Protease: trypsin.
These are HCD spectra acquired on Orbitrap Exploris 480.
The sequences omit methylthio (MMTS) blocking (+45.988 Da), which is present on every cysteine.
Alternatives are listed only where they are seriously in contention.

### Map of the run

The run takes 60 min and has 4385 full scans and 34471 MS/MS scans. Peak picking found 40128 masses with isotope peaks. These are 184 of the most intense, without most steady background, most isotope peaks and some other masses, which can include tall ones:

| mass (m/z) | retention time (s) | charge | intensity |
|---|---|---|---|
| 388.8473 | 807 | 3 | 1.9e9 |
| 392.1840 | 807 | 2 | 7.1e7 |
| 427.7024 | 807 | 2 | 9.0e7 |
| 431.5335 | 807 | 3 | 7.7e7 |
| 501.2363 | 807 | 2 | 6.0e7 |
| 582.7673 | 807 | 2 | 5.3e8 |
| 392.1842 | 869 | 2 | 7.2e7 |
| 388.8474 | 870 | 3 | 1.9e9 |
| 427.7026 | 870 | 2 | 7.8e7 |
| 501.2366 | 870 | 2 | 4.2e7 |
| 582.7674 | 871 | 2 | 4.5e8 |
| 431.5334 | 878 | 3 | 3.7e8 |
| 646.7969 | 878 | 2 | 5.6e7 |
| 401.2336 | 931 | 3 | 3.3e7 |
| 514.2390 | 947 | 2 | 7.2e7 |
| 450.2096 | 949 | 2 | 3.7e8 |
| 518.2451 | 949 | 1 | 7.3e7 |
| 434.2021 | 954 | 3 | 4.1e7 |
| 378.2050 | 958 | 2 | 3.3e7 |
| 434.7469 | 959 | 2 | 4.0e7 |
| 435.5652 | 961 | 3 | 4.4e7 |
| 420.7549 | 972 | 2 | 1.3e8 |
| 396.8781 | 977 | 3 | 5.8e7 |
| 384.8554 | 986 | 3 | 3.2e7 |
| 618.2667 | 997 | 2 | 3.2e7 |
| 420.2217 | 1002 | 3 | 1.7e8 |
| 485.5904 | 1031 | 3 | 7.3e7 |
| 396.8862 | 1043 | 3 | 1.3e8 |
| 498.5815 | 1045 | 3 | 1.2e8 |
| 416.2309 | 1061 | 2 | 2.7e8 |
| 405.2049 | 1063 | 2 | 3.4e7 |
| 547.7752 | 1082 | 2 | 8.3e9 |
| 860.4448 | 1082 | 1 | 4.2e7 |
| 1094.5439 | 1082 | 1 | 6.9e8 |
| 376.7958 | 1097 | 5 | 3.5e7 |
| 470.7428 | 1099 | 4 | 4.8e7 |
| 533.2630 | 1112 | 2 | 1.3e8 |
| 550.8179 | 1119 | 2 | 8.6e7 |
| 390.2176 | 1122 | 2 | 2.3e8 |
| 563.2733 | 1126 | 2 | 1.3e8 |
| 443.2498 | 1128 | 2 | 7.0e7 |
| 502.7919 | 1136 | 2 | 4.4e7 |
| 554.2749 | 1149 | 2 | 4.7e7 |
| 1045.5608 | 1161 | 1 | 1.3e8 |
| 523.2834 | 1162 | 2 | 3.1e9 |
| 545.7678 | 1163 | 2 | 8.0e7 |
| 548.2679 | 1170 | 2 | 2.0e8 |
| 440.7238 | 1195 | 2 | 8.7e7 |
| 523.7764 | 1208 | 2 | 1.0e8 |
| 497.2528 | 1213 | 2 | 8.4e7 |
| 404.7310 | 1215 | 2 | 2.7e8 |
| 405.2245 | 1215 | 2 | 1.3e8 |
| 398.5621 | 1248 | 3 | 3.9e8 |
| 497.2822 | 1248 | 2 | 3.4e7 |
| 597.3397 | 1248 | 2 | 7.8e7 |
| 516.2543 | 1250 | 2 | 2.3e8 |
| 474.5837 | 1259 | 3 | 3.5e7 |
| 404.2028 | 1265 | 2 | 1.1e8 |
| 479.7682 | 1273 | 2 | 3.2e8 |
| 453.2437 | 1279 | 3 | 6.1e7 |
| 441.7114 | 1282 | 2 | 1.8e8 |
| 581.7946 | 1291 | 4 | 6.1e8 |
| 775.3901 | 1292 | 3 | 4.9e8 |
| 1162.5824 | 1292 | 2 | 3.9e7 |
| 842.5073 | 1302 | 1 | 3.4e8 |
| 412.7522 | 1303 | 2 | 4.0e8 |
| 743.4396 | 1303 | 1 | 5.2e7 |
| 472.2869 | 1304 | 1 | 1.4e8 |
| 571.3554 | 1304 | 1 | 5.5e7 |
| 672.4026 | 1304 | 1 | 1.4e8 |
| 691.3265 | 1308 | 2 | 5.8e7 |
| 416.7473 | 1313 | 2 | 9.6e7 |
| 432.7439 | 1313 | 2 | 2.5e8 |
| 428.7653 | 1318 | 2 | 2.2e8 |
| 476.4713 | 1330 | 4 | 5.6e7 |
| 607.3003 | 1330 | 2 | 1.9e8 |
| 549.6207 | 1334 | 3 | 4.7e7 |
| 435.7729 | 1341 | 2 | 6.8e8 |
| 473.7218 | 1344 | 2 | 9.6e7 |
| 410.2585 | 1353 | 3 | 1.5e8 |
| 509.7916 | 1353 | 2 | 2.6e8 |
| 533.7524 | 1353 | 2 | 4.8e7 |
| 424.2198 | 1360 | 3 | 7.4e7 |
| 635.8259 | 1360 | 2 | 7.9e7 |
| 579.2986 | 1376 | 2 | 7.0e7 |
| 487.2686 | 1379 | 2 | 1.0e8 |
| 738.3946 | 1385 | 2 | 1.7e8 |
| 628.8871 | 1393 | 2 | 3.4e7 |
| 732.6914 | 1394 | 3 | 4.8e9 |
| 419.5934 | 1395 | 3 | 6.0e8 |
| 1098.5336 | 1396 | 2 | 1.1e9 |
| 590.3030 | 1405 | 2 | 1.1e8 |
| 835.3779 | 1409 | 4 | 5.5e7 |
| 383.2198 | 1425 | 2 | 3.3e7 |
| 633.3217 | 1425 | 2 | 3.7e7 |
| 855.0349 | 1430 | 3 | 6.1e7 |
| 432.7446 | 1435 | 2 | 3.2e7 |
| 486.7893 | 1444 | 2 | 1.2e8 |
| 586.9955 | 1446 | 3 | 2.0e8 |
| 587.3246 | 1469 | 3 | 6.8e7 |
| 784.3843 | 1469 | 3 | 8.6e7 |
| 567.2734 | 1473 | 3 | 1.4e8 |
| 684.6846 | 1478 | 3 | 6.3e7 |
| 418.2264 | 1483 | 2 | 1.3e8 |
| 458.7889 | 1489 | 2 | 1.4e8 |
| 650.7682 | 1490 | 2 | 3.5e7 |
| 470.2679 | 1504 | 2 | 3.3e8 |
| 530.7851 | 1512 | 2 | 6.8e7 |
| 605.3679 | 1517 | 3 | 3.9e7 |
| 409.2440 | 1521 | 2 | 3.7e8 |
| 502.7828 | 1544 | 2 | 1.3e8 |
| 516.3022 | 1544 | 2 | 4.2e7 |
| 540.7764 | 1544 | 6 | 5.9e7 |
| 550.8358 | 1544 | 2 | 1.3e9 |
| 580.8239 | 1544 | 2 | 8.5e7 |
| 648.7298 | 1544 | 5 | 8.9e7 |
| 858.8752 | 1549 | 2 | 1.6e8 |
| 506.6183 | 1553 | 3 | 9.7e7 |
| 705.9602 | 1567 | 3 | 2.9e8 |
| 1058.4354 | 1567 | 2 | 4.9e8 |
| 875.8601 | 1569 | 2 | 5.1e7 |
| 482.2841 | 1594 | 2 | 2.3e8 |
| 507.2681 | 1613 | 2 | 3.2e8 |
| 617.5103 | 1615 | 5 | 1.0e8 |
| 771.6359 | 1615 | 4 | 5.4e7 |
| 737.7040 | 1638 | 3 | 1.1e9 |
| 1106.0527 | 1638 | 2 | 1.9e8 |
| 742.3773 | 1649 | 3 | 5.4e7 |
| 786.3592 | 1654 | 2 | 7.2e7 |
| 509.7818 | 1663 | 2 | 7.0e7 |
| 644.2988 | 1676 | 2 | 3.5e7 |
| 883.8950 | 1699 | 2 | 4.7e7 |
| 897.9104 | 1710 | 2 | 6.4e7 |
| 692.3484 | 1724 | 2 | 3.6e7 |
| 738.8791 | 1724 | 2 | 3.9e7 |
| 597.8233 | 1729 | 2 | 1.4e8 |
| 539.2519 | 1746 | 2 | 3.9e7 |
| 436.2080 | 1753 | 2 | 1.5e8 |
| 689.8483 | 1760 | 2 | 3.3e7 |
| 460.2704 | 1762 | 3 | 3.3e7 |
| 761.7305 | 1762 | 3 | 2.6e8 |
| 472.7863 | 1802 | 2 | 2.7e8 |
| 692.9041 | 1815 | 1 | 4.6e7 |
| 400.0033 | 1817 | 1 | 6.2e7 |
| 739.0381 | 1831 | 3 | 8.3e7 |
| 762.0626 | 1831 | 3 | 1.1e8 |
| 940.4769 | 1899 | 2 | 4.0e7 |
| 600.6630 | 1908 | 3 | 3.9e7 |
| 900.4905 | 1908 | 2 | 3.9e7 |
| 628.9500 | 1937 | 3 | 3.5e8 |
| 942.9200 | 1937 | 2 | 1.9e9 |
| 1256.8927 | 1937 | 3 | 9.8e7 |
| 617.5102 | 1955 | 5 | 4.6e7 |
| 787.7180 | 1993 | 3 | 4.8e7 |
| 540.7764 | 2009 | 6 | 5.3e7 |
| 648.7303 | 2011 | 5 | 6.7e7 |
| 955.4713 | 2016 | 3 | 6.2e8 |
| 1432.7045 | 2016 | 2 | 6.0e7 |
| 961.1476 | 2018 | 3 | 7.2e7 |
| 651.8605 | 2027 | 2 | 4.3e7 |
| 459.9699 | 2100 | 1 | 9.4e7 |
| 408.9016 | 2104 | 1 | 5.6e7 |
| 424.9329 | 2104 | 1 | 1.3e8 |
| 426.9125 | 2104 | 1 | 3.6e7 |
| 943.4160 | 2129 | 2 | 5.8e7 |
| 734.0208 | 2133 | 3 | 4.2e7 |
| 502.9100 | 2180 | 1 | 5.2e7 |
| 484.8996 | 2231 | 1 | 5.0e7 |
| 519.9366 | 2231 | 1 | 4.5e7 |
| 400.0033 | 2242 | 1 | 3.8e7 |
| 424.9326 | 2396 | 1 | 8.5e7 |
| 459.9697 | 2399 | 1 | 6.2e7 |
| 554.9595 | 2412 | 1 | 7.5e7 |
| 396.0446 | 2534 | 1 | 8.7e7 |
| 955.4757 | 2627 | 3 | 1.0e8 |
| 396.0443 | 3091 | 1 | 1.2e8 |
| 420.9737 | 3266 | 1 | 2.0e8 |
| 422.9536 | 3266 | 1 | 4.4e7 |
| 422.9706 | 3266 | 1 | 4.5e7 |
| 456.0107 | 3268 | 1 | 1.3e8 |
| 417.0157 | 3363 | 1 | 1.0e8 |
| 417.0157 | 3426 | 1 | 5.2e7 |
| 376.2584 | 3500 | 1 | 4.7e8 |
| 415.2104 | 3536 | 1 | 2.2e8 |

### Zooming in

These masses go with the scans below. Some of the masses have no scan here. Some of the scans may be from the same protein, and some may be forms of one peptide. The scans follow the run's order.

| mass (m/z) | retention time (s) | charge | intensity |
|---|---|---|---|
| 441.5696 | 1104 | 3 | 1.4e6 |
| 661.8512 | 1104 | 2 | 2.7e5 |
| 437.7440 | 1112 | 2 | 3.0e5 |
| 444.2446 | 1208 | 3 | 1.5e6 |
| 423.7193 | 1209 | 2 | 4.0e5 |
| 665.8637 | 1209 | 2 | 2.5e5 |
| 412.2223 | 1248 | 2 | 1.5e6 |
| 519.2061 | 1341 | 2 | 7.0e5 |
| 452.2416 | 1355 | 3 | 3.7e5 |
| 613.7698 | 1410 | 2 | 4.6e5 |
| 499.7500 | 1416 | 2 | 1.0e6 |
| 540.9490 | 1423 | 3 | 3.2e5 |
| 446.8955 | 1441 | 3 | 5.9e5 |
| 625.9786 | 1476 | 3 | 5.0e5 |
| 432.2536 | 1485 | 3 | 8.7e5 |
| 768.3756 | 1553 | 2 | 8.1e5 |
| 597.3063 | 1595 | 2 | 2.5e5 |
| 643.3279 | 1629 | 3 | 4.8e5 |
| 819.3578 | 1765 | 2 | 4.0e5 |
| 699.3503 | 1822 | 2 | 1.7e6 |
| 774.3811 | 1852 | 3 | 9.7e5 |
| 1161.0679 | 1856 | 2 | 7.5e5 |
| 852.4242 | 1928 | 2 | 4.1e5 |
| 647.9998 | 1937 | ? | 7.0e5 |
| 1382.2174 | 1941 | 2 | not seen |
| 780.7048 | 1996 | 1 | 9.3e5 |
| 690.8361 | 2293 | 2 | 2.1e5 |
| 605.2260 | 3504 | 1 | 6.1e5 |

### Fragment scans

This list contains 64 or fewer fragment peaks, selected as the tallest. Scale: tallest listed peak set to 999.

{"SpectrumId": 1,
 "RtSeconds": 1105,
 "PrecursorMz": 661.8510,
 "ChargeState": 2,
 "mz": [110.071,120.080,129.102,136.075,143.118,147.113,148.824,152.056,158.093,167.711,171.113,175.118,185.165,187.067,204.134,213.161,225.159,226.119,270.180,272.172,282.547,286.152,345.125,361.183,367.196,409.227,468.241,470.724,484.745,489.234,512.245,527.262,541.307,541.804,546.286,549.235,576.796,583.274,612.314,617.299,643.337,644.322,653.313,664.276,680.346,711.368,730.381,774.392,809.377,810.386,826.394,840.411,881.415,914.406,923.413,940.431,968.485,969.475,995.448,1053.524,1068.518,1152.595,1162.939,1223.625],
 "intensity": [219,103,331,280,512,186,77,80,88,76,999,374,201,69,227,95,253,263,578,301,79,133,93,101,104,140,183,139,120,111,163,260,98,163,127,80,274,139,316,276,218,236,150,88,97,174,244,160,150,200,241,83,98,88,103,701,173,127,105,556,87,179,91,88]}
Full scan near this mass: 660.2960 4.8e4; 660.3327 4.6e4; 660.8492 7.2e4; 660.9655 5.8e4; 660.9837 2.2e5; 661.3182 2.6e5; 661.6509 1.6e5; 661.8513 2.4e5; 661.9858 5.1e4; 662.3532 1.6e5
Fragment ions:
* 129.102 = y1-H2O
* 136.075 = Y immonium
* 143.118 = a2
* 147.113 = y1
* 171.113 = b2
* 185.165 = int VI-CO
* 204.134 = y2
* 213.161 = int VI
* 270.180 = b3
* 367.196 = y3
* 468.241 = y4
* 470.724 = y8^2
* 527.262 = y9^2
* 576.796 = y10^2
* 583.274 = y5
* 612.314 = y11^2
* 711.368 = y6
* 809.377 = y7-NH3
* 826.394 = y7
* 923.413 = y8-NH3
* 940.431 = y8
* 1053.524 = y9
* 1152.595 = y10
* 1223.625 = y11
Potential peptides:
1. VAVINDKDTYGK, 99%

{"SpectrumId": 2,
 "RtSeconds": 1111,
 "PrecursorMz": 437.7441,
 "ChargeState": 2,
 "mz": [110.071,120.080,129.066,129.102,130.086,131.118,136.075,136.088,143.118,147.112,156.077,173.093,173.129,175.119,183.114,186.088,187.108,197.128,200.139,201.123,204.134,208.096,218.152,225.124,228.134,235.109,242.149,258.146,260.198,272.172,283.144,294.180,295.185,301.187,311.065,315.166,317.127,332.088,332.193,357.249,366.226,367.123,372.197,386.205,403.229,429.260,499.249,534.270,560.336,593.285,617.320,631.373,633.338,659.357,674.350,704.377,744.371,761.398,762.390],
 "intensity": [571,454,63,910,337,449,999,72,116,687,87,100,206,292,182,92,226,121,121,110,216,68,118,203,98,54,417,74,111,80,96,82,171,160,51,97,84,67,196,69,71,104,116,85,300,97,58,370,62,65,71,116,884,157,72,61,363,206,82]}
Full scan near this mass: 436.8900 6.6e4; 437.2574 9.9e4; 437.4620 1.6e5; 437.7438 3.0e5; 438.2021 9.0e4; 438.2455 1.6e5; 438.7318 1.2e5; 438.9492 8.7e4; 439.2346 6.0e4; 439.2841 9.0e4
Fragment ions:
* 129.102 = y1-H2O
* 130.086 = y1-NH3
* 147.112 = y1
* 200.139 = y2-H2O
* 201.123 = y2-NH3
* 218.152 = y2
* 225.124 = b2-NH3
* 242.149 = b2
* 315.166 = y3-NH3
* 317.127 = int MAN
* 332.193 = y3
* 386.205 = y4-NH3
* 403.229 = y4
* 534.270 = y5
* 633.338 = y6
* 744.371 = y7-NH3
* 761.398 = y7
Potential peptides:
1. IQVMANAK, 99%

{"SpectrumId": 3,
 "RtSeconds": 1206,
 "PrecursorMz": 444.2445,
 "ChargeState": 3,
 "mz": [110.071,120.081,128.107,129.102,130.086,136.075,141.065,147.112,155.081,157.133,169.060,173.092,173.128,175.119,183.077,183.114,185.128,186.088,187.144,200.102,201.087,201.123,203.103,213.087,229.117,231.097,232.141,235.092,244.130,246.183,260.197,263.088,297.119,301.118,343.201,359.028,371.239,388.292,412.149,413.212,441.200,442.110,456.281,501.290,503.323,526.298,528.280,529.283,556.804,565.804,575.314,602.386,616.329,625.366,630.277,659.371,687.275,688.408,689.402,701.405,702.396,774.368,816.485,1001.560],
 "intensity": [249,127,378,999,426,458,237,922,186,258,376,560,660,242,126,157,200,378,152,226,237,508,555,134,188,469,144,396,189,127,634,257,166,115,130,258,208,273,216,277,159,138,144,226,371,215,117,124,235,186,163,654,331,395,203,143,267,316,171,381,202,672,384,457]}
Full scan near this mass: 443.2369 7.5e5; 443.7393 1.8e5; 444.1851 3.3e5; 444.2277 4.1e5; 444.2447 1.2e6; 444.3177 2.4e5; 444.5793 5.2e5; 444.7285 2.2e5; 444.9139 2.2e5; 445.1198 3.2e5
Fragment ions:
* 129.102 = y1-H2O
* 130.086 = y1-NH3
* 147.112 = y1
* 173.128 = a2
* 183.114 = b2-H2O
* 201.123 = b2
* 260.197 = y2
* 343.201 = int VDK
* 388.292 = y3
* 456.281 = int VDKI
* 501.290 = y9^2
* 503.323 = y4
* 556.804 = y10-H2O^2
* 565.804 = y10^2
* 602.386 = y5
* 616.329 = y11^2
* 630.277 = b6
* 816.485 = y7
* 1001.560 = y9
Potential peptides:
1. VTEGQDVVDKIK, 99%

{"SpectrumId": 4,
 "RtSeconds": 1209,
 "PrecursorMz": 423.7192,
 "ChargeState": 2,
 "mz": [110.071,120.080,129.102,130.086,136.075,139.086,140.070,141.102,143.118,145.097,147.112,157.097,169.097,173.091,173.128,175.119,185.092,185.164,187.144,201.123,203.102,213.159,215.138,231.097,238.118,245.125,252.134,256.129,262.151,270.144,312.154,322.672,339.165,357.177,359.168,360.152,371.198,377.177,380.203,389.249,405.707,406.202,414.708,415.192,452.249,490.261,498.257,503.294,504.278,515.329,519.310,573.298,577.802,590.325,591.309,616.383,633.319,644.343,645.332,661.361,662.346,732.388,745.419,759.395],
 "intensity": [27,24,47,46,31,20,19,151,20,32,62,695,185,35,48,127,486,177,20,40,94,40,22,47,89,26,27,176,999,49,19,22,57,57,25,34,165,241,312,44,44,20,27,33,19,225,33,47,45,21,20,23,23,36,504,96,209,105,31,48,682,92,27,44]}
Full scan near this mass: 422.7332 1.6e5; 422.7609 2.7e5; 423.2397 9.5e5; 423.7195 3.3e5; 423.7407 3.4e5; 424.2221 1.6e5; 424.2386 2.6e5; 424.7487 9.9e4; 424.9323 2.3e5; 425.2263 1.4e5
Fragment ions:
* 175.119 = y1
* 201.123 = a2
* 245.125 = y2-NH3
* 262.151 = y2
* 339.165 = b4-H2O
* 357.177 = b4
* 359.168 = y3-H2O
* 360.152 = y3-NH3
* 377.177 = y3
* 452.249 = b5-H2O
* 490.261 = y4
Potential peptides:
1. DIAGLDSR, 65%
2. something unlisted, 35%

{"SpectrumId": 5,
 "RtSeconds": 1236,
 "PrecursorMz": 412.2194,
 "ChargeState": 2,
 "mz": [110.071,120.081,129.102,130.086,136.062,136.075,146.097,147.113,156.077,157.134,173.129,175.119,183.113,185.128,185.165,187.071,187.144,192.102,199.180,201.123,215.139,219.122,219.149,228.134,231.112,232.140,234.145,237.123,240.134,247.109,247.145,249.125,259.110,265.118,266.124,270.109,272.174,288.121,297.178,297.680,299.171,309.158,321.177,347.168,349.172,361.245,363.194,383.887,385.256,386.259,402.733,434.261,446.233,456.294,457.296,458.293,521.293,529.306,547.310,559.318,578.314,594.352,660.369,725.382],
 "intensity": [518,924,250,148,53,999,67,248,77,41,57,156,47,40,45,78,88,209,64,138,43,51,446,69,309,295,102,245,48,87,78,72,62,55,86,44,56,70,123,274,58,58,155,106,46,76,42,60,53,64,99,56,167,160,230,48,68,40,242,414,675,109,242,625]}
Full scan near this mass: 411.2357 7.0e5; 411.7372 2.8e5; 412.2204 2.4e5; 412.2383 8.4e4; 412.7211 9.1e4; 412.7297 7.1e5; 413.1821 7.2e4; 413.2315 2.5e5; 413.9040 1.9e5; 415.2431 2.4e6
Fragment ions:
* 136.075 = Y immonium
* 175.119 = y1
* 232.140 = y2
* 237.123 = a2
* 247.109 = b2-H2O
* 265.118 = b2
* 347.168 = y3
* 446.233 = y4
* 559.318 = y5
* 660.369 = y6
Potential peptides:
1. YTLVDGR, 95%

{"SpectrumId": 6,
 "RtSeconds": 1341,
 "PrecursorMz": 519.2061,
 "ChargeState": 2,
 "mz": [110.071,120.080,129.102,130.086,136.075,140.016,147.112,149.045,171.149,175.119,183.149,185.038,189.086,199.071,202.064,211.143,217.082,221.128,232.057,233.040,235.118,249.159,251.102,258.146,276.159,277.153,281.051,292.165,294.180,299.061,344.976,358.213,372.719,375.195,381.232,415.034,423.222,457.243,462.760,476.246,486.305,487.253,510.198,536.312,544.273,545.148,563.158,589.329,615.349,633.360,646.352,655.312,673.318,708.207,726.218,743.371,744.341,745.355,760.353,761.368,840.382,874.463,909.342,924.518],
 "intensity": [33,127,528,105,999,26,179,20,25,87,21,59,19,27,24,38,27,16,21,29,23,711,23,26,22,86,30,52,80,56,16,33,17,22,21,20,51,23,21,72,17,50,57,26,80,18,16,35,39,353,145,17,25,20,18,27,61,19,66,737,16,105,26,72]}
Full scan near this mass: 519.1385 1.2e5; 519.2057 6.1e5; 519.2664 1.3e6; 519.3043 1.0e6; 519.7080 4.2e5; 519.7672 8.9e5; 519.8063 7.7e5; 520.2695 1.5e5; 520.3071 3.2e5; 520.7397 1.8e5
Fragment ions:
* 120.080 = F immonium
* 129.102 = y1-H2O
* 130.086 = y1-NH3
* 136.075 = Y immonium
* 147.112 = y1
* 277.153 = y2-NH3
* 294.180 = y2
* 457.243 = y3
* 510.198 = precursor-H2O^2
* 544.273 = y4
* 563.158 = b5-H2O
* 655.312 = y5-H2O
* 673.318 = y5
* 726.218 = b6-H2O
* 760.353 = y6
* 909.342 = y7
Potential peptides:
1. QCSESYFK, 99%

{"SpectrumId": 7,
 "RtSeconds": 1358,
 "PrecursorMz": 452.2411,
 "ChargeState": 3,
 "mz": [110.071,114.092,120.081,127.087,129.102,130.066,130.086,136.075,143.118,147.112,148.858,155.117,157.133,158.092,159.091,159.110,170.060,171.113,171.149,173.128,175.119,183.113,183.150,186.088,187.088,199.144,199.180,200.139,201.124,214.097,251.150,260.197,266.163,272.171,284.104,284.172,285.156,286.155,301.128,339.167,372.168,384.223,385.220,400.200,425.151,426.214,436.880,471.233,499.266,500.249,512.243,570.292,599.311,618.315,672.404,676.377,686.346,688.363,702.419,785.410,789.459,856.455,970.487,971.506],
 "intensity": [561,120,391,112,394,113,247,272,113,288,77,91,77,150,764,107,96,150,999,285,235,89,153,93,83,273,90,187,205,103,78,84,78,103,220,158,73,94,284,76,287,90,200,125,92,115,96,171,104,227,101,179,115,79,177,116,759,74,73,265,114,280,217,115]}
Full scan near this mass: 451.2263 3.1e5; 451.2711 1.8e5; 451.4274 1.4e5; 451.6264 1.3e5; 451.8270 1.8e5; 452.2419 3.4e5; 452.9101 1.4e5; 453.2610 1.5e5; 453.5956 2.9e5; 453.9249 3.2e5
Fragment ions:
* 110.071 = H immonium
* 129.102 = y1-H2O
* 130.086 = y1-NH3
* 143.118 = int AV-CO
* 147.112 = y1
* 158.092 = int NA-CO
* 159.091 = W immonium
* 171.113 = int AV
* 171.149 = a2
* 186.088 = int NA
* 199.144 = b2
* 266.163 = y2-H2O
* 284.172 = y2
* 285.156 = int NAV
* 286.155 = int VW
* 301.128 = int WN
* 372.168 = int WNA
* 385.220 = b3
* 400.200 = int VWN
* 471.233 = int VWNA
* 499.266 = b4
* 500.249 = y4
* 599.311 = y5
* 686.346 = y6
* 785.410 = y7
* 856.455 = y8
* 970.487 = b9
Potential peptides:
1. VVWNAVSVDTHK, 99%

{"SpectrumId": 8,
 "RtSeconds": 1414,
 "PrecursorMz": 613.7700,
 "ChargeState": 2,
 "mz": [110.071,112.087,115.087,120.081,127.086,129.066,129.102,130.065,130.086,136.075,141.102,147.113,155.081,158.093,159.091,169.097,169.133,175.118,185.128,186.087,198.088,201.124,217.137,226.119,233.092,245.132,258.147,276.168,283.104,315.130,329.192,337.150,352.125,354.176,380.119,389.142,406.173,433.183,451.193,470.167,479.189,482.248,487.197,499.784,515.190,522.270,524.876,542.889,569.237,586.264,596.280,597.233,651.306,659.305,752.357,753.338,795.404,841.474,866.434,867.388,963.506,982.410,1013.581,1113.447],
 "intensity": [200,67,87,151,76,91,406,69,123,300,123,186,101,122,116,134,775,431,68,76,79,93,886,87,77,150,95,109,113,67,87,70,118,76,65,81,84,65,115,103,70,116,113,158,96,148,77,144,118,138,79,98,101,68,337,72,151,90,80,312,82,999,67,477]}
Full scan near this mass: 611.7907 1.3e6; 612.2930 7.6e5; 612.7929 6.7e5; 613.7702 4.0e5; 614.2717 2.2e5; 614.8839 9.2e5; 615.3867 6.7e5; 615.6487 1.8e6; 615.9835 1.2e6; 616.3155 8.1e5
Fragment ions:
* 112.087 = R-NH3 immonium
* 120.081 = F immonium
* 158.093 = y1-NH3
* 175.118 = y1
* 217.137 = a2
* 245.132 = b2
* 522.270 = y4
* 651.306 = y5
* 752.357 = y6
* 867.388 = y7
* 982.410 = y8
* 1113.447 = y9
Potential peptides:
1. IMDDTEAFER, 99%

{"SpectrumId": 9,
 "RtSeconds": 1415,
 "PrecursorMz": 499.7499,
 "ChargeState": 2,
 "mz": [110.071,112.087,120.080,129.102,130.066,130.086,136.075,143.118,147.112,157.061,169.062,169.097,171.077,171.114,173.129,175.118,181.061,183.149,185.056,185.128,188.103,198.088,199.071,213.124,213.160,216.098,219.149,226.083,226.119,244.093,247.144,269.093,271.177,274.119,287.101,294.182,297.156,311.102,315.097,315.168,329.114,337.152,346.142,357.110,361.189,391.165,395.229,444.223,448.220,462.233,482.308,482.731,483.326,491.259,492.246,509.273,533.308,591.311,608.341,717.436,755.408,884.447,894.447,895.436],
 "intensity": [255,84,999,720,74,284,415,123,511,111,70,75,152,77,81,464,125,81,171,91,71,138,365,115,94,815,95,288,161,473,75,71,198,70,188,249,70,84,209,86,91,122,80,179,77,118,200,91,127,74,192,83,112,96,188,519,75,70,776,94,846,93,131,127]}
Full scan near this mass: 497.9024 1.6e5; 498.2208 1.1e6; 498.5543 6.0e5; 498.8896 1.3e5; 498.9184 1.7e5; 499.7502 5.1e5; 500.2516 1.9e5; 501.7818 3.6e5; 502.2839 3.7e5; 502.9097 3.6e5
Fragment ions:
* 120.080 = F immonium
* 129.102 = y1-H2O
* 130.086 = y1-NH3
* 147.112 = y1
* 216.098 = a2
* 219.149 = int FV-CO
* 226.083 = b2-H2O
* 244.093 = b2
* 247.144 = int FV
* 294.182 = y2
* 297.156 = int VNT-H2O
* 315.168 = int VNT
* 361.189 = int FVN
* 391.165 = b3
* 395.229 = y3
* 462.233 = int FVNT
* 491.259 = y4-H2O
* 492.246 = y4-NH3
* 509.273 = y4
* 591.311 = y5-NH3
* 608.341 = y5
* 755.408 = y6
* 884.447 = y7
Potential peptides:
1. NEFVNTFK, 99%

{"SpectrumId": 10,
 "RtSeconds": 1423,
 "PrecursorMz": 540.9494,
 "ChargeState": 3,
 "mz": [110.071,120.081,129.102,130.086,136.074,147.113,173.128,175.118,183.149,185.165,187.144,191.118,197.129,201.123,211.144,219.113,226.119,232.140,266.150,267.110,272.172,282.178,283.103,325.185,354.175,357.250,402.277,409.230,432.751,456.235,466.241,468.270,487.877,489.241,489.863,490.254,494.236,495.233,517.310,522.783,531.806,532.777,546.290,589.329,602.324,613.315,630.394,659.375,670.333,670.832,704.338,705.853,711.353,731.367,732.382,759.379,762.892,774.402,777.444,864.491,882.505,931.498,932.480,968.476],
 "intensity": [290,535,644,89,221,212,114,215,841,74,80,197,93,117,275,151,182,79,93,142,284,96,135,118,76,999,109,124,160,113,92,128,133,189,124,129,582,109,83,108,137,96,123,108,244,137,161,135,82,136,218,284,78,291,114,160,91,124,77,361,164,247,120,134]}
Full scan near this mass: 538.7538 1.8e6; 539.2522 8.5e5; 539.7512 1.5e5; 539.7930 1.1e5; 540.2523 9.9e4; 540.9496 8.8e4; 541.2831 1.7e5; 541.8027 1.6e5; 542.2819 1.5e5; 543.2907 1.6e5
Fragment ions:
* 110.071 = H immonium
* 175.118 = y1
* 232.140 = y2
* 267.110 = b2
* 325.185 = int AGVP
* 466.241 = y8^2
* 489.241 = y4
* 494.236 = b5
* 602.324 = y5
* 731.367 = y6
* 759.379 = b8-H2O
* 931.498 = y8
Potential peptides:
1. HEAGVPVSLELQEGR, 99%

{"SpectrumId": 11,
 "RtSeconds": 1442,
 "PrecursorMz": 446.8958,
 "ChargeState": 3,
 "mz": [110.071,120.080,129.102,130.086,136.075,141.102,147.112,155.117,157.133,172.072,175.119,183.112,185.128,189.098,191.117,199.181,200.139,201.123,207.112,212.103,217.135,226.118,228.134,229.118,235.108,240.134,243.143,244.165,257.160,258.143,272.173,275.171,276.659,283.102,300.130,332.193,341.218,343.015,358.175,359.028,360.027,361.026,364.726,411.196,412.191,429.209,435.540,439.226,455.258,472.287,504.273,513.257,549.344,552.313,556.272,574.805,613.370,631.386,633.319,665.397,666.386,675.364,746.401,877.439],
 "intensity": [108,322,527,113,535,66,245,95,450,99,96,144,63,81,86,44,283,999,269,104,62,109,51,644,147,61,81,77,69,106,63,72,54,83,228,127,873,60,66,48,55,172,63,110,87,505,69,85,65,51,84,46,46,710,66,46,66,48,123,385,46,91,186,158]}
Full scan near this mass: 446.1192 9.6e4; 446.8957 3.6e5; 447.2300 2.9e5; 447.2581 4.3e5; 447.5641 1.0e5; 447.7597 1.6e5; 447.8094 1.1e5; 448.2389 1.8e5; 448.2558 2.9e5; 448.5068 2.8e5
Fragment ions:
* 120.080 = F immonium
* 129.102 = y1-H2O
* 130.086 = y1-NH3
* 147.112 = y1
* 200.139 = a2
* 228.134 = b2
* 439.226 = y7^2
* 504.273 = y4
* 556.272 = y9^2
* 633.319 = y5
* 746.401 = y6
* 877.439 = y7
Potential peptides:
1. NLSFMLENKDK, 99%

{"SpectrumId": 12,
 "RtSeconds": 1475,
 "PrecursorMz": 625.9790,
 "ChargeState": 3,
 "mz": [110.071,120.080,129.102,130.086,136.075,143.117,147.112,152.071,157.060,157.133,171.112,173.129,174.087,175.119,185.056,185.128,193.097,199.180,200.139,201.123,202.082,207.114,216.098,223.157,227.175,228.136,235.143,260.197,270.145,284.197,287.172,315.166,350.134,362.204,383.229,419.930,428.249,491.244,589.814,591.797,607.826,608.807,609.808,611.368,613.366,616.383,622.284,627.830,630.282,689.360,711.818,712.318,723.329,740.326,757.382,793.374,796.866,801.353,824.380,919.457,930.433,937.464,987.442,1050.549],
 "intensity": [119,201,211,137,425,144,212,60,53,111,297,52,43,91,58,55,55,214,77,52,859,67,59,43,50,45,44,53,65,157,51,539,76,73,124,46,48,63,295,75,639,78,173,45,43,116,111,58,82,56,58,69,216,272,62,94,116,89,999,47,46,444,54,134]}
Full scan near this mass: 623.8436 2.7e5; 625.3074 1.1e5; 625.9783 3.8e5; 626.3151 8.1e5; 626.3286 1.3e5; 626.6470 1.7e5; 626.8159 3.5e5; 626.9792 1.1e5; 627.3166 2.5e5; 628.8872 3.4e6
Fragment ions:
* 110.071 = H immonium
* 129.102 = y1-H2O
* 130.086 = y1-NH3
* 136.075 = Y immonium
* 143.117 = a2
* 147.112 = y1
* 171.112 = b2
* 260.197 = y2
* 284.197 = b3
* 630.282 = y12^2
* 711.818 = y13^2
* 712.318 = y13^2 isotope
* 740.326 = y14^2
* 793.374 = y7
* 796.866 = y15^2
* 930.433 = y8
* 987.442 = y9
Potential peptides:
1. VAIIGYGSQGHAQACNLK, 99%

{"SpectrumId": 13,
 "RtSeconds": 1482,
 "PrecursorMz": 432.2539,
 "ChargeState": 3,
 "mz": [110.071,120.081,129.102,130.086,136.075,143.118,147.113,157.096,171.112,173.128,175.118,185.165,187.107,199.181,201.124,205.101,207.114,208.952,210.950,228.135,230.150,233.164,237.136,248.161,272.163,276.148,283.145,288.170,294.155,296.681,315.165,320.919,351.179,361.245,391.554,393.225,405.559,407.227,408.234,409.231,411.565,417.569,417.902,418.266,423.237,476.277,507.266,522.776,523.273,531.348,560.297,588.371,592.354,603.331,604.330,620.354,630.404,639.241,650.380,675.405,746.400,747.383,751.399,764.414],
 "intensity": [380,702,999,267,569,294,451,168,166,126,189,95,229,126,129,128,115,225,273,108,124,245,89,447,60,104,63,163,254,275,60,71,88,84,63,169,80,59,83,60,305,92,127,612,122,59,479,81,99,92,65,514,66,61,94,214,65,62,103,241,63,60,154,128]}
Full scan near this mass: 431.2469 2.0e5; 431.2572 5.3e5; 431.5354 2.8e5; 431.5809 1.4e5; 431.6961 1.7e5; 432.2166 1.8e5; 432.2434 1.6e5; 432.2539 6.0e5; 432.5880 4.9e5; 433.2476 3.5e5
Fragment ions:
* 110.071 = H immonium
* 129.102 = a2
* 130.086 = y1-NH3
* 143.118 = int GI-CO
* 147.113 = y1
* 157.096 = b2
* 171.112 = int GI
* 201.124 = y4-NH3^2
* 228.135 = int NL
* 230.150 = y2-H2O
* 237.136 = int VH
* 248.161 = y2
* 272.163 = int GLT
* 276.148 = b3-H2O
* 294.155 = b3
* 315.165 = int NLS
* 351.179 = int HVN
* 361.245 = y3
* 393.225 = b4
* 418.266 = y4
* 507.266 = b5
* 531.348 = y5
* 588.371 = y6
* 592.354 = a6
* 603.331 = b6-NH3
* 620.354 = b6
* 675.405 = y7
* 746.400 = b8-H2O
* 747.383 = b8-NH3
* 764.414 = b8
Potential peptides:
1. GVHVNLSGIGLTK, 99%

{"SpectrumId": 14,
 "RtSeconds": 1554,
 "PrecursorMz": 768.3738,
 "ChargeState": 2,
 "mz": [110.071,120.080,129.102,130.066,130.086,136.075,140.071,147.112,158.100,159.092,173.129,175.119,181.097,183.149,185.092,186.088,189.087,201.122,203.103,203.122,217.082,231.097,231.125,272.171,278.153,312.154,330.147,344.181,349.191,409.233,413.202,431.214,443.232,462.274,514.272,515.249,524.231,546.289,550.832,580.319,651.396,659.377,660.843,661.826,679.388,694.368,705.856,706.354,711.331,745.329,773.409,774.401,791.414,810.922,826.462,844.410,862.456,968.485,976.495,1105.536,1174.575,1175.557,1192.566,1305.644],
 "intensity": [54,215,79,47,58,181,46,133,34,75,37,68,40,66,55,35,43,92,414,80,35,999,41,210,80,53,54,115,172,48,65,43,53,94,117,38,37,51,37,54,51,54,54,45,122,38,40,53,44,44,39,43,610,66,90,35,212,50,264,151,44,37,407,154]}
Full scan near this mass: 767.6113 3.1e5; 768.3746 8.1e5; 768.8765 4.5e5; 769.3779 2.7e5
Fragment ions:
* 129.102 = y1-H2O
* 130.086 = y1-NH3
* 147.112 = y1
* 173.129 = int LS-CO
* 186.088 = int NA
* 189.087 = int SE-CO
* 201.122 = int LS
* 203.103 = a2
* 217.082 = int SE
* 231.097 = b2
* 278.153 = y2
* 330.147 = int PTM
* 344.181 = b3
* 349.191 = y3
* 413.202 = b4-H2O
* 431.214 = b4
* 443.232 = int PTMI
* 462.274 = y4
* 514.272 = int PTMIA
* 694.368 = y6
* 745.329 = b7
* 773.409 = y7-H2O
* 791.414 = y7
* 862.456 = y8
* 976.495 = y9
* 1105.536 = y10
* 1192.566 = y11
* 1305.644 = y12
Potential peptides:
1. TELSENAPTMIAMK, 99%

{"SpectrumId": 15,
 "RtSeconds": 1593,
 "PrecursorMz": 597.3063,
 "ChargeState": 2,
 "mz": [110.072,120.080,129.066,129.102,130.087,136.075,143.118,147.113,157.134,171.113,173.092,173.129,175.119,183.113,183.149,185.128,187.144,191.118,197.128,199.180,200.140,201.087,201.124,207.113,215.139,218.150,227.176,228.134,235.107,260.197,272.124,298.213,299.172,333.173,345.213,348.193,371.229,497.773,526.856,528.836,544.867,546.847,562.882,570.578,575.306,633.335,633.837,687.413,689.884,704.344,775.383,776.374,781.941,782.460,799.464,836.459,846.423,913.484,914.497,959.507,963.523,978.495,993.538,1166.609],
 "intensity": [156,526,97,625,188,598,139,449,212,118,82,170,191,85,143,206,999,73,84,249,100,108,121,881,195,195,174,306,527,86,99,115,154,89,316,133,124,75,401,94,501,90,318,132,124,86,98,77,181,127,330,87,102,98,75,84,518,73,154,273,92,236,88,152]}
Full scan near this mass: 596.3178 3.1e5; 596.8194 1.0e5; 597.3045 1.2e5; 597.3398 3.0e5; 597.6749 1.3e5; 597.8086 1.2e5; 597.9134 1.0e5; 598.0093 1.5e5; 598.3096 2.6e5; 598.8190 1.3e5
Fragment ions:
* 120.080 = F immonium
* 129.102 = y1-H2O
* 130.087 = y1-NH3
* 147.113 = y1
* 200.140 = y2-H2O
* 201.124 = y2-NH3
* 207.113 = a2
* 218.150 = y2
* 235.107 = b2
* 272.124 = int AAE
* 333.173 = y3
* 348.193 = b3
* 575.306 = y5
* 704.344 = y6
* 775.383 = y7
* 846.423 = y8
* 959.507 = y9
Potential peptides:
1. SFIAAEIEDAK, 99%

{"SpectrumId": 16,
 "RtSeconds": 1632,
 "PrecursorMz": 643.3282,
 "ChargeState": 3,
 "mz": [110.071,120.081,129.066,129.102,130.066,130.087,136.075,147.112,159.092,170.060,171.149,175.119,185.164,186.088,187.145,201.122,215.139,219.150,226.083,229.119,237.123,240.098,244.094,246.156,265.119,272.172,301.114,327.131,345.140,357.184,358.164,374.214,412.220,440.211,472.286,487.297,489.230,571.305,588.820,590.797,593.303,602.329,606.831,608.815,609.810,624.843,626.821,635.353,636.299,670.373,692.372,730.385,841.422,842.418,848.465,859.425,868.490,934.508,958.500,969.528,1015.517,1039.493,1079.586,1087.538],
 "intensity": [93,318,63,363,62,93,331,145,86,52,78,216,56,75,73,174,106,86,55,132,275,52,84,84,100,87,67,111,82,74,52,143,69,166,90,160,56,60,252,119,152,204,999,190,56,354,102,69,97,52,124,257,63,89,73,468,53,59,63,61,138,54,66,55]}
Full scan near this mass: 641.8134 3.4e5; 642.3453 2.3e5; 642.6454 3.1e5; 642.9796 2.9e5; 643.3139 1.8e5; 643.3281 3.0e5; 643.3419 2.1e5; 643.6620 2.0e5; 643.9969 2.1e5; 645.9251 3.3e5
Fragment ions:
* 175.119 = y1
* 186.088 = int GAG
* 226.083 = b2-H2O
* 244.094 = b2
* 246.156 = y2
* 301.114 = int DGAG
* 327.131 = b3-H2O
* 345.140 = b3
* 357.184 = y3-NH3
* 374.214 = y3
* 440.211 = b4-H2O
* 487.297 = y4
* 571.305 = b5
* 602.329 = y5
* 670.373 = b6
* 730.385 = y6
* 841.422 = y7-H2O
* 842.418 = b8
* 859.425 = y7
* 958.500 = y8
* 1015.517 = y9
Potential peptides:
1. ENTIIVDGAGVEQDIQAR, 99%

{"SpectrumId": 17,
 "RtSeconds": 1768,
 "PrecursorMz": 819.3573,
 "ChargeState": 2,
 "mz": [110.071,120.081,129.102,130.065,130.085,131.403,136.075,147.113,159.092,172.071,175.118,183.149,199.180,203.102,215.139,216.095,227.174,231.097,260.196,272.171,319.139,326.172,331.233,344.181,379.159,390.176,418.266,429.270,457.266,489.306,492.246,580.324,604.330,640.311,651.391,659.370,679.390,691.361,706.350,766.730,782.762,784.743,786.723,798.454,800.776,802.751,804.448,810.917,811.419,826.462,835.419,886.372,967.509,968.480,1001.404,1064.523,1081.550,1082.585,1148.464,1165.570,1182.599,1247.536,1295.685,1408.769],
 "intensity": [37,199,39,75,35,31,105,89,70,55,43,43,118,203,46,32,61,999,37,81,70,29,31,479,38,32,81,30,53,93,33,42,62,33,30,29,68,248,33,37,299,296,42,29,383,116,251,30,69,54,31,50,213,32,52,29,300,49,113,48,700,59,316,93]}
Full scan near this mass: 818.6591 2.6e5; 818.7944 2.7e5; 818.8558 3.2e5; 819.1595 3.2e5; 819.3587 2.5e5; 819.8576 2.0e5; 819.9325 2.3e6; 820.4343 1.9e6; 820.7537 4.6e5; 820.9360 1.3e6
Fragment ions:
* 120.081 = F immonium
* 136.075 = Y immonium
* 172.071 = b2
* 175.118 = y1
* 319.139 = b3
* 390.176 = b4
* 640.311 = y5
* 886.372 = y7
* 1001.404 = y8
* 1148.464 = y9
* 1247.536 = y10
Potential peptides:
1. GNFAVFDMDNTSYR picked at isotope +1, 90%

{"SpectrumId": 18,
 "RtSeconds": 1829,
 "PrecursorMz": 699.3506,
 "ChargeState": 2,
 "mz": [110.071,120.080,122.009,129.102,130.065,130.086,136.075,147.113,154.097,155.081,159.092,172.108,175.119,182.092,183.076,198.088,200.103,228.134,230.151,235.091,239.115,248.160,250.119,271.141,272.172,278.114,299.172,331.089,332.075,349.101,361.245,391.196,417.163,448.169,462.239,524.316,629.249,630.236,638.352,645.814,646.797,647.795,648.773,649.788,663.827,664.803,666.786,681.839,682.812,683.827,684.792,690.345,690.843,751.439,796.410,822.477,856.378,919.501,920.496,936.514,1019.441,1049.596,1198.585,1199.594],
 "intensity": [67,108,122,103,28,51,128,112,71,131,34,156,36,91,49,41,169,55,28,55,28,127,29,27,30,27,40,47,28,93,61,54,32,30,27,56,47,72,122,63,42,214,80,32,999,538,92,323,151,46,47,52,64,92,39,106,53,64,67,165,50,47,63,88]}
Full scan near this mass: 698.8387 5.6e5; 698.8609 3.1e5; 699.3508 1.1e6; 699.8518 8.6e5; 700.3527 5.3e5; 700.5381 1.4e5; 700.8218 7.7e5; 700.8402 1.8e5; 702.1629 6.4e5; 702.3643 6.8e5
Fragment ions:
* 129.102 = y1-H2O
* 130.086 = y1-NH3
* 136.075 = Y immonium
* 147.113 = y1
* 172.108 = a2
* 182.092 = b2-H2O
* 183.076 = b2-NH3
* 200.103 = b2
* 230.151 = y2-H2O
* 248.160 = y2
* 299.172 = int LNA
* 331.089 = b3-H2O
* 332.075 = b3-NH3
* 349.101 = b3
* 361.245 = y3
* 391.196 = int INY
* 448.169 = int ACLN
* 524.316 = y4
* 629.249 = b6-H2O
* 630.236 = b6-NH3
* 638.352 = y5
* 690.345 = precursor-H2O^2
* 690.843 = precursor-NH3^2
* 751.439 = y6
* 822.477 = y7
* 856.378 = b8-H2O
* 919.501 = y8-NH3
* 920.496 = y8-NH3 isotope
* 936.514 = y8
* 1019.441 = b9-H2O
* 1049.596 = y9
* 1198.585 = y10
* 1199.594 = y10 isotope
Potential peptides:
1. QACLNAINYLTK, 99%

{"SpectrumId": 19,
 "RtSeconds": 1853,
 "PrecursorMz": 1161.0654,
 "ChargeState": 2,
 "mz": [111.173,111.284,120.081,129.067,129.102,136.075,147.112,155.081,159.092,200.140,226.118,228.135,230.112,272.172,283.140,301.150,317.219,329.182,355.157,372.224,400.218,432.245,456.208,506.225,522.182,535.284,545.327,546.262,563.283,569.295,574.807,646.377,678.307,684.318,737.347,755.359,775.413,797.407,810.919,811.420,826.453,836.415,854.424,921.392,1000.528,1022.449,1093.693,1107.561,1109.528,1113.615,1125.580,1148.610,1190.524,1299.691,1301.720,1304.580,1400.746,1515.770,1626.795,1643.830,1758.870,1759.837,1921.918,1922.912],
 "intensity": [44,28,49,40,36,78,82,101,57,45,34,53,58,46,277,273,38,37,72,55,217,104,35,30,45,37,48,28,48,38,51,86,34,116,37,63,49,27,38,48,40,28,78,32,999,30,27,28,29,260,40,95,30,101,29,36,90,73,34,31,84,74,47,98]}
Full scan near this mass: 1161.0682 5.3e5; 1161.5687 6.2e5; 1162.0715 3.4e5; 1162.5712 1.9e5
Fragment ions:
* 129.102 = y1-H2O
* 136.075 = Y immonium
* 147.112 = y1
* 155.081 = b2-H2O
* 159.092 = W immonium
* 200.140 = int QV-CO
* 226.118 = int PQ
* 228.135 = int QV
* 230.112 = int TQ
* 283.140 = b3-H2O
* 301.150 = b3
* 317.219 = y3
* 329.182 = int TQV
* 372.224 = a4
* 400.218 = b4
* 432.245 = y4
* 456.208 = int PQET
* 506.225 = int QVYD
* 522.182 = int YDQD
* 535.284 = a5
* 545.327 = y5
* 546.262 = b5-NH3
* 563.283 = b5
* 569.295 = int PQETL
* 646.377 = y6
* 678.307 = b6
* 684.318 = int PQETLD
* 775.413 = y7
* 921.392 = b8
* 1000.528 = y9
* 1022.449 = b9
* 1113.615 = y10
* 1190.524 = b10-H2O
* 1299.691 = y11
* 1304.580 = b11-NH3
* 1400.746 = y12
* 1515.770 = y13
* 1626.795 = y14-NH3
* 1643.830 = y14
* 1758.870 = y15
* 1921.918 = y16
* 1922.912 = y16 isotope
Potential peptides:
1. ATQVYDQDTWLPQETLDAVK, 99%

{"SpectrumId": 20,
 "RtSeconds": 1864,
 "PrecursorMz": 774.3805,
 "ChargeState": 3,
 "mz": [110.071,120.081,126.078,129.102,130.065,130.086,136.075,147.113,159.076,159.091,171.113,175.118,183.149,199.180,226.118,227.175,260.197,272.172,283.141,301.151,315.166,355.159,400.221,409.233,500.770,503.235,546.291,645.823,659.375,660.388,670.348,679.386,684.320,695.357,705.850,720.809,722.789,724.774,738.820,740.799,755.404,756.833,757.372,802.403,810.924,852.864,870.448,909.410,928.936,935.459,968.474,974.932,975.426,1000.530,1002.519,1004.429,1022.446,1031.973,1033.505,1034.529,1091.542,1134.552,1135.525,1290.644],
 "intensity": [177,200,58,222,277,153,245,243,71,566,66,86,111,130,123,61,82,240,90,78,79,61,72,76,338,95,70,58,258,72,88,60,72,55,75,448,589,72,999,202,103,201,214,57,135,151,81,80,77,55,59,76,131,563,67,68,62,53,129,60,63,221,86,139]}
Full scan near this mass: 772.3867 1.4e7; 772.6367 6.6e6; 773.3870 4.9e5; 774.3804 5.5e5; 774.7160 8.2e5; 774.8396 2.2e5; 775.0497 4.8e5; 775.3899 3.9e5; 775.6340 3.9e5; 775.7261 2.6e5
The same neutral mass as scan 19, at another charge and at about the same time. Shared peaks include that scan's b3, b4, b9, y1 and y9.
Fragment ions:
* 129.102 = y1-H2O
* 130.086 = y1-NH3
* 136.075 = Y immonium
* 147.113 = y1
* 159.091 = W immonium
* 283.141 = b3-H2O
* 301.151 = b3
* 355.159 = int PQE
* 400.221 = b4
* 500.770 = y9^2
* 684.320 = int PQETLD
* 1000.530 = y9
* 1004.429 = b9-H2O
* 1022.446 = b9
Potential peptides:
1. ATQVYDQDTWLPQETLDAVK, 90%

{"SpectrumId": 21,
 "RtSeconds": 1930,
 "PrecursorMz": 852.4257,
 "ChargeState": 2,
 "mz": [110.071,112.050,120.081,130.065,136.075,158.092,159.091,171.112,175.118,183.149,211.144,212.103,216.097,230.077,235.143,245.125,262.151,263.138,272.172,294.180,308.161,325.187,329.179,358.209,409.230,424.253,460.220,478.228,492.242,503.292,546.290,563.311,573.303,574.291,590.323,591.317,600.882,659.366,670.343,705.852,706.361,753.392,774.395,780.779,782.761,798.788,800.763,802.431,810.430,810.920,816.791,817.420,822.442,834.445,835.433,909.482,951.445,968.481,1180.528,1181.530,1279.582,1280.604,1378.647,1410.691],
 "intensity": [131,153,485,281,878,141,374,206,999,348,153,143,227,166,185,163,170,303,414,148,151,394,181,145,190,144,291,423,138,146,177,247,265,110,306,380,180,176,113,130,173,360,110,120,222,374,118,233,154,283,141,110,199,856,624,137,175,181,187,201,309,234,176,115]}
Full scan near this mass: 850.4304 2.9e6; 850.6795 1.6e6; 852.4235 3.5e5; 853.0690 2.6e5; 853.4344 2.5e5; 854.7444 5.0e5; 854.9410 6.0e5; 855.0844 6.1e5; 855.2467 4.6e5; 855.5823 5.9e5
Fragment ions:
* 120.081 = F immonium
* 158.092 = y1-NH3
* 175.118 = y1
* 212.103 = b2
* 308.161 = b3-NH3
* 325.187 = b3
* 424.253 = b4
* 951.445 = y8
* 1180.528 = y10
* 1181.530 = y10 isotope
* 1279.582 = y11
* 1378.647 = y12
Potential peptides:
1. NPIVVNDCPGFLVNR picked at isotope +1, 80%
2. something unlisted, 20%

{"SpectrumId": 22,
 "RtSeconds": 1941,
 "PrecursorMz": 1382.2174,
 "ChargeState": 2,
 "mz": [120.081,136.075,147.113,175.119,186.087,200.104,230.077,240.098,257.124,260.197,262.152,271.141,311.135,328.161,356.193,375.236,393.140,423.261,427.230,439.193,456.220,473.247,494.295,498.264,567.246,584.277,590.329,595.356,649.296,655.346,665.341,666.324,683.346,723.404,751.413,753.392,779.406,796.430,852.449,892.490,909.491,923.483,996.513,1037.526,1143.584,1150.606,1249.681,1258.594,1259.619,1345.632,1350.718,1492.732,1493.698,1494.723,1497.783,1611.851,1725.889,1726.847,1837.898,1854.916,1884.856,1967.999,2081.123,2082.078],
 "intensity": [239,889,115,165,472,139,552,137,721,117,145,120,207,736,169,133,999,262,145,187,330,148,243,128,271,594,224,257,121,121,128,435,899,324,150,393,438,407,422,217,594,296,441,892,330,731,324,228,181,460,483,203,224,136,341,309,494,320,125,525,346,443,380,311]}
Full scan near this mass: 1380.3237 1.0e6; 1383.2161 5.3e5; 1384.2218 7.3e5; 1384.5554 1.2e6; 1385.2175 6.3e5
Fragment ions:
* 120.081 = F immonium
* 136.075 = Y immonium
* 147.113 = y1
* 186.087 = b2
* 200.104 = int AQ
* 240.098 = b3-NH3
* 257.124 = b3
* 260.197 = y2
* 271.141 = int AAQ
* 311.135 = b4-NH3
* 328.161 = b4
* 356.193 = int QQV
* 423.261 = y3
* 427.230 = int AQQV
* 439.193 = b5-NH3
* 456.220 = b5
* 494.295 = y4
* 567.246 = b6-NH3
* 584.277 = b6
* 665.341 = b7-H2O
* 666.324 = b7-NH3
* 683.346 = b7
* 723.404 = y6
* 779.406 = b8-NH3
* 796.430 = b8
* 852.449 = y7
* 892.490 = b9-NH3
* 923.483 = y8
* 1037.526 = y9
* 1150.606 = y10
* 1249.681 = y11
* 1350.718 = y12
* 1497.783 = y13
* 1611.851 = y14
* 1725.889 = y15
* 1837.898 = y16-NH3
* 1854.916 = y16
* 1967.999 = y17
Potential peptides:
1. NAAAQQVLLENNFTVINAEQTAYLK, 99%

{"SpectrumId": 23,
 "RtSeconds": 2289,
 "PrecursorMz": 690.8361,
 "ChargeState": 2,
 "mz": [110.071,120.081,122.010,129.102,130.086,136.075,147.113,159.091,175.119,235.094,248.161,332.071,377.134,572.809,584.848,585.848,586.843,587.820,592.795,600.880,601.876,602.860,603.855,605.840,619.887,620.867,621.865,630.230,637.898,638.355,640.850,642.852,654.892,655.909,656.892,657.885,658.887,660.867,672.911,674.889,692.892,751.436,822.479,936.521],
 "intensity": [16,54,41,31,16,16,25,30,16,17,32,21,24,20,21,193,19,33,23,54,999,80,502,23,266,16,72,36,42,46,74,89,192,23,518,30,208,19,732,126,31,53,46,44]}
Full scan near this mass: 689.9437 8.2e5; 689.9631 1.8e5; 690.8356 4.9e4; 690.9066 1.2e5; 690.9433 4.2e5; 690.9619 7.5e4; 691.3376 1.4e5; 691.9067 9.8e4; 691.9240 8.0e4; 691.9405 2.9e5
Relative to scan 18, this peptide measures about 17.03 Da lighter. The peaks in common include scan 18's y1, y2, y5, y6, y7 and y8. Shifted by that mass: scan 18's b3 to 332.071.
Fragment ions:
* 129.102 = y1-H2O
* 130.086 = y1-NH3
* 136.075 = Y immonium
* 147.113 = y1
* 248.161 = y2
* 332.071 = b3
* 630.230 = b6
* 638.355 = y5
* 751.436 = y6
* 822.479 = y7
* 936.521 = y8
Potential peptides:
1. [-17.0265]-QACLNAINYLTK, 90%

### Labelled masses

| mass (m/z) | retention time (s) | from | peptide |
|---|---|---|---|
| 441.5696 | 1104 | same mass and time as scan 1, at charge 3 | VAVINDKDTYGK |
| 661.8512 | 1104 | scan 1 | VAVINDKDTYGK |
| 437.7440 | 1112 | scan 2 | IQVMANAK |
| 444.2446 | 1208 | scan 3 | VTEGQDVVDKIK |
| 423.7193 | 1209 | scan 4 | DIAGLDSR (uncertain) |
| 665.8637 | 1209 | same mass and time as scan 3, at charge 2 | VTEGQDVVDKIK |
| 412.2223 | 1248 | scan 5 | YTLVDGR |
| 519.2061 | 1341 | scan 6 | QCSESYFK |
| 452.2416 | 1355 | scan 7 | VVWNAVSVDTHK |
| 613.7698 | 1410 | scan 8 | IMDDTEAFER |
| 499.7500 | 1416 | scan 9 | NEFVNTFK |
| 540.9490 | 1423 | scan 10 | HEAGVPVSLELQEGR |
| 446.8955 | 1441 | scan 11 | NLSFMLENKDK |
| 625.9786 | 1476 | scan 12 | VAIIGYGSQGHAQACNLK |
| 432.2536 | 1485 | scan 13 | GVHVNLSGIGLTK |
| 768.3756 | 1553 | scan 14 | TELSENAPTMIAMK |
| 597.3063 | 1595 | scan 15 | SFIAAEIEDAK |
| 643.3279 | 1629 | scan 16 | ENTIIVDGAGVEQDIQAR |
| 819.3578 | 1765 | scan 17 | GNFAVFDMDNTSYR picked at isotope +1 |
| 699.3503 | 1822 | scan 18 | QACLNAINYLTK |
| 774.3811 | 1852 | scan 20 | ATQVYDQDTWLPQETLDAVK |
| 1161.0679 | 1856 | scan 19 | ATQVYDQDTWLPQETLDAVK |
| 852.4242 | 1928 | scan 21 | NPIVVNDCPGFLVNR picked at isotope +1 (uncertain) |
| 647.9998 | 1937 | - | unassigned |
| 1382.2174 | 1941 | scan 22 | NAAAQQVLLENNFTVINAEQTAYLK |
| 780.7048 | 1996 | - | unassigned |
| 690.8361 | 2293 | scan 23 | [-17.0265]-QACLNAINYLTK |
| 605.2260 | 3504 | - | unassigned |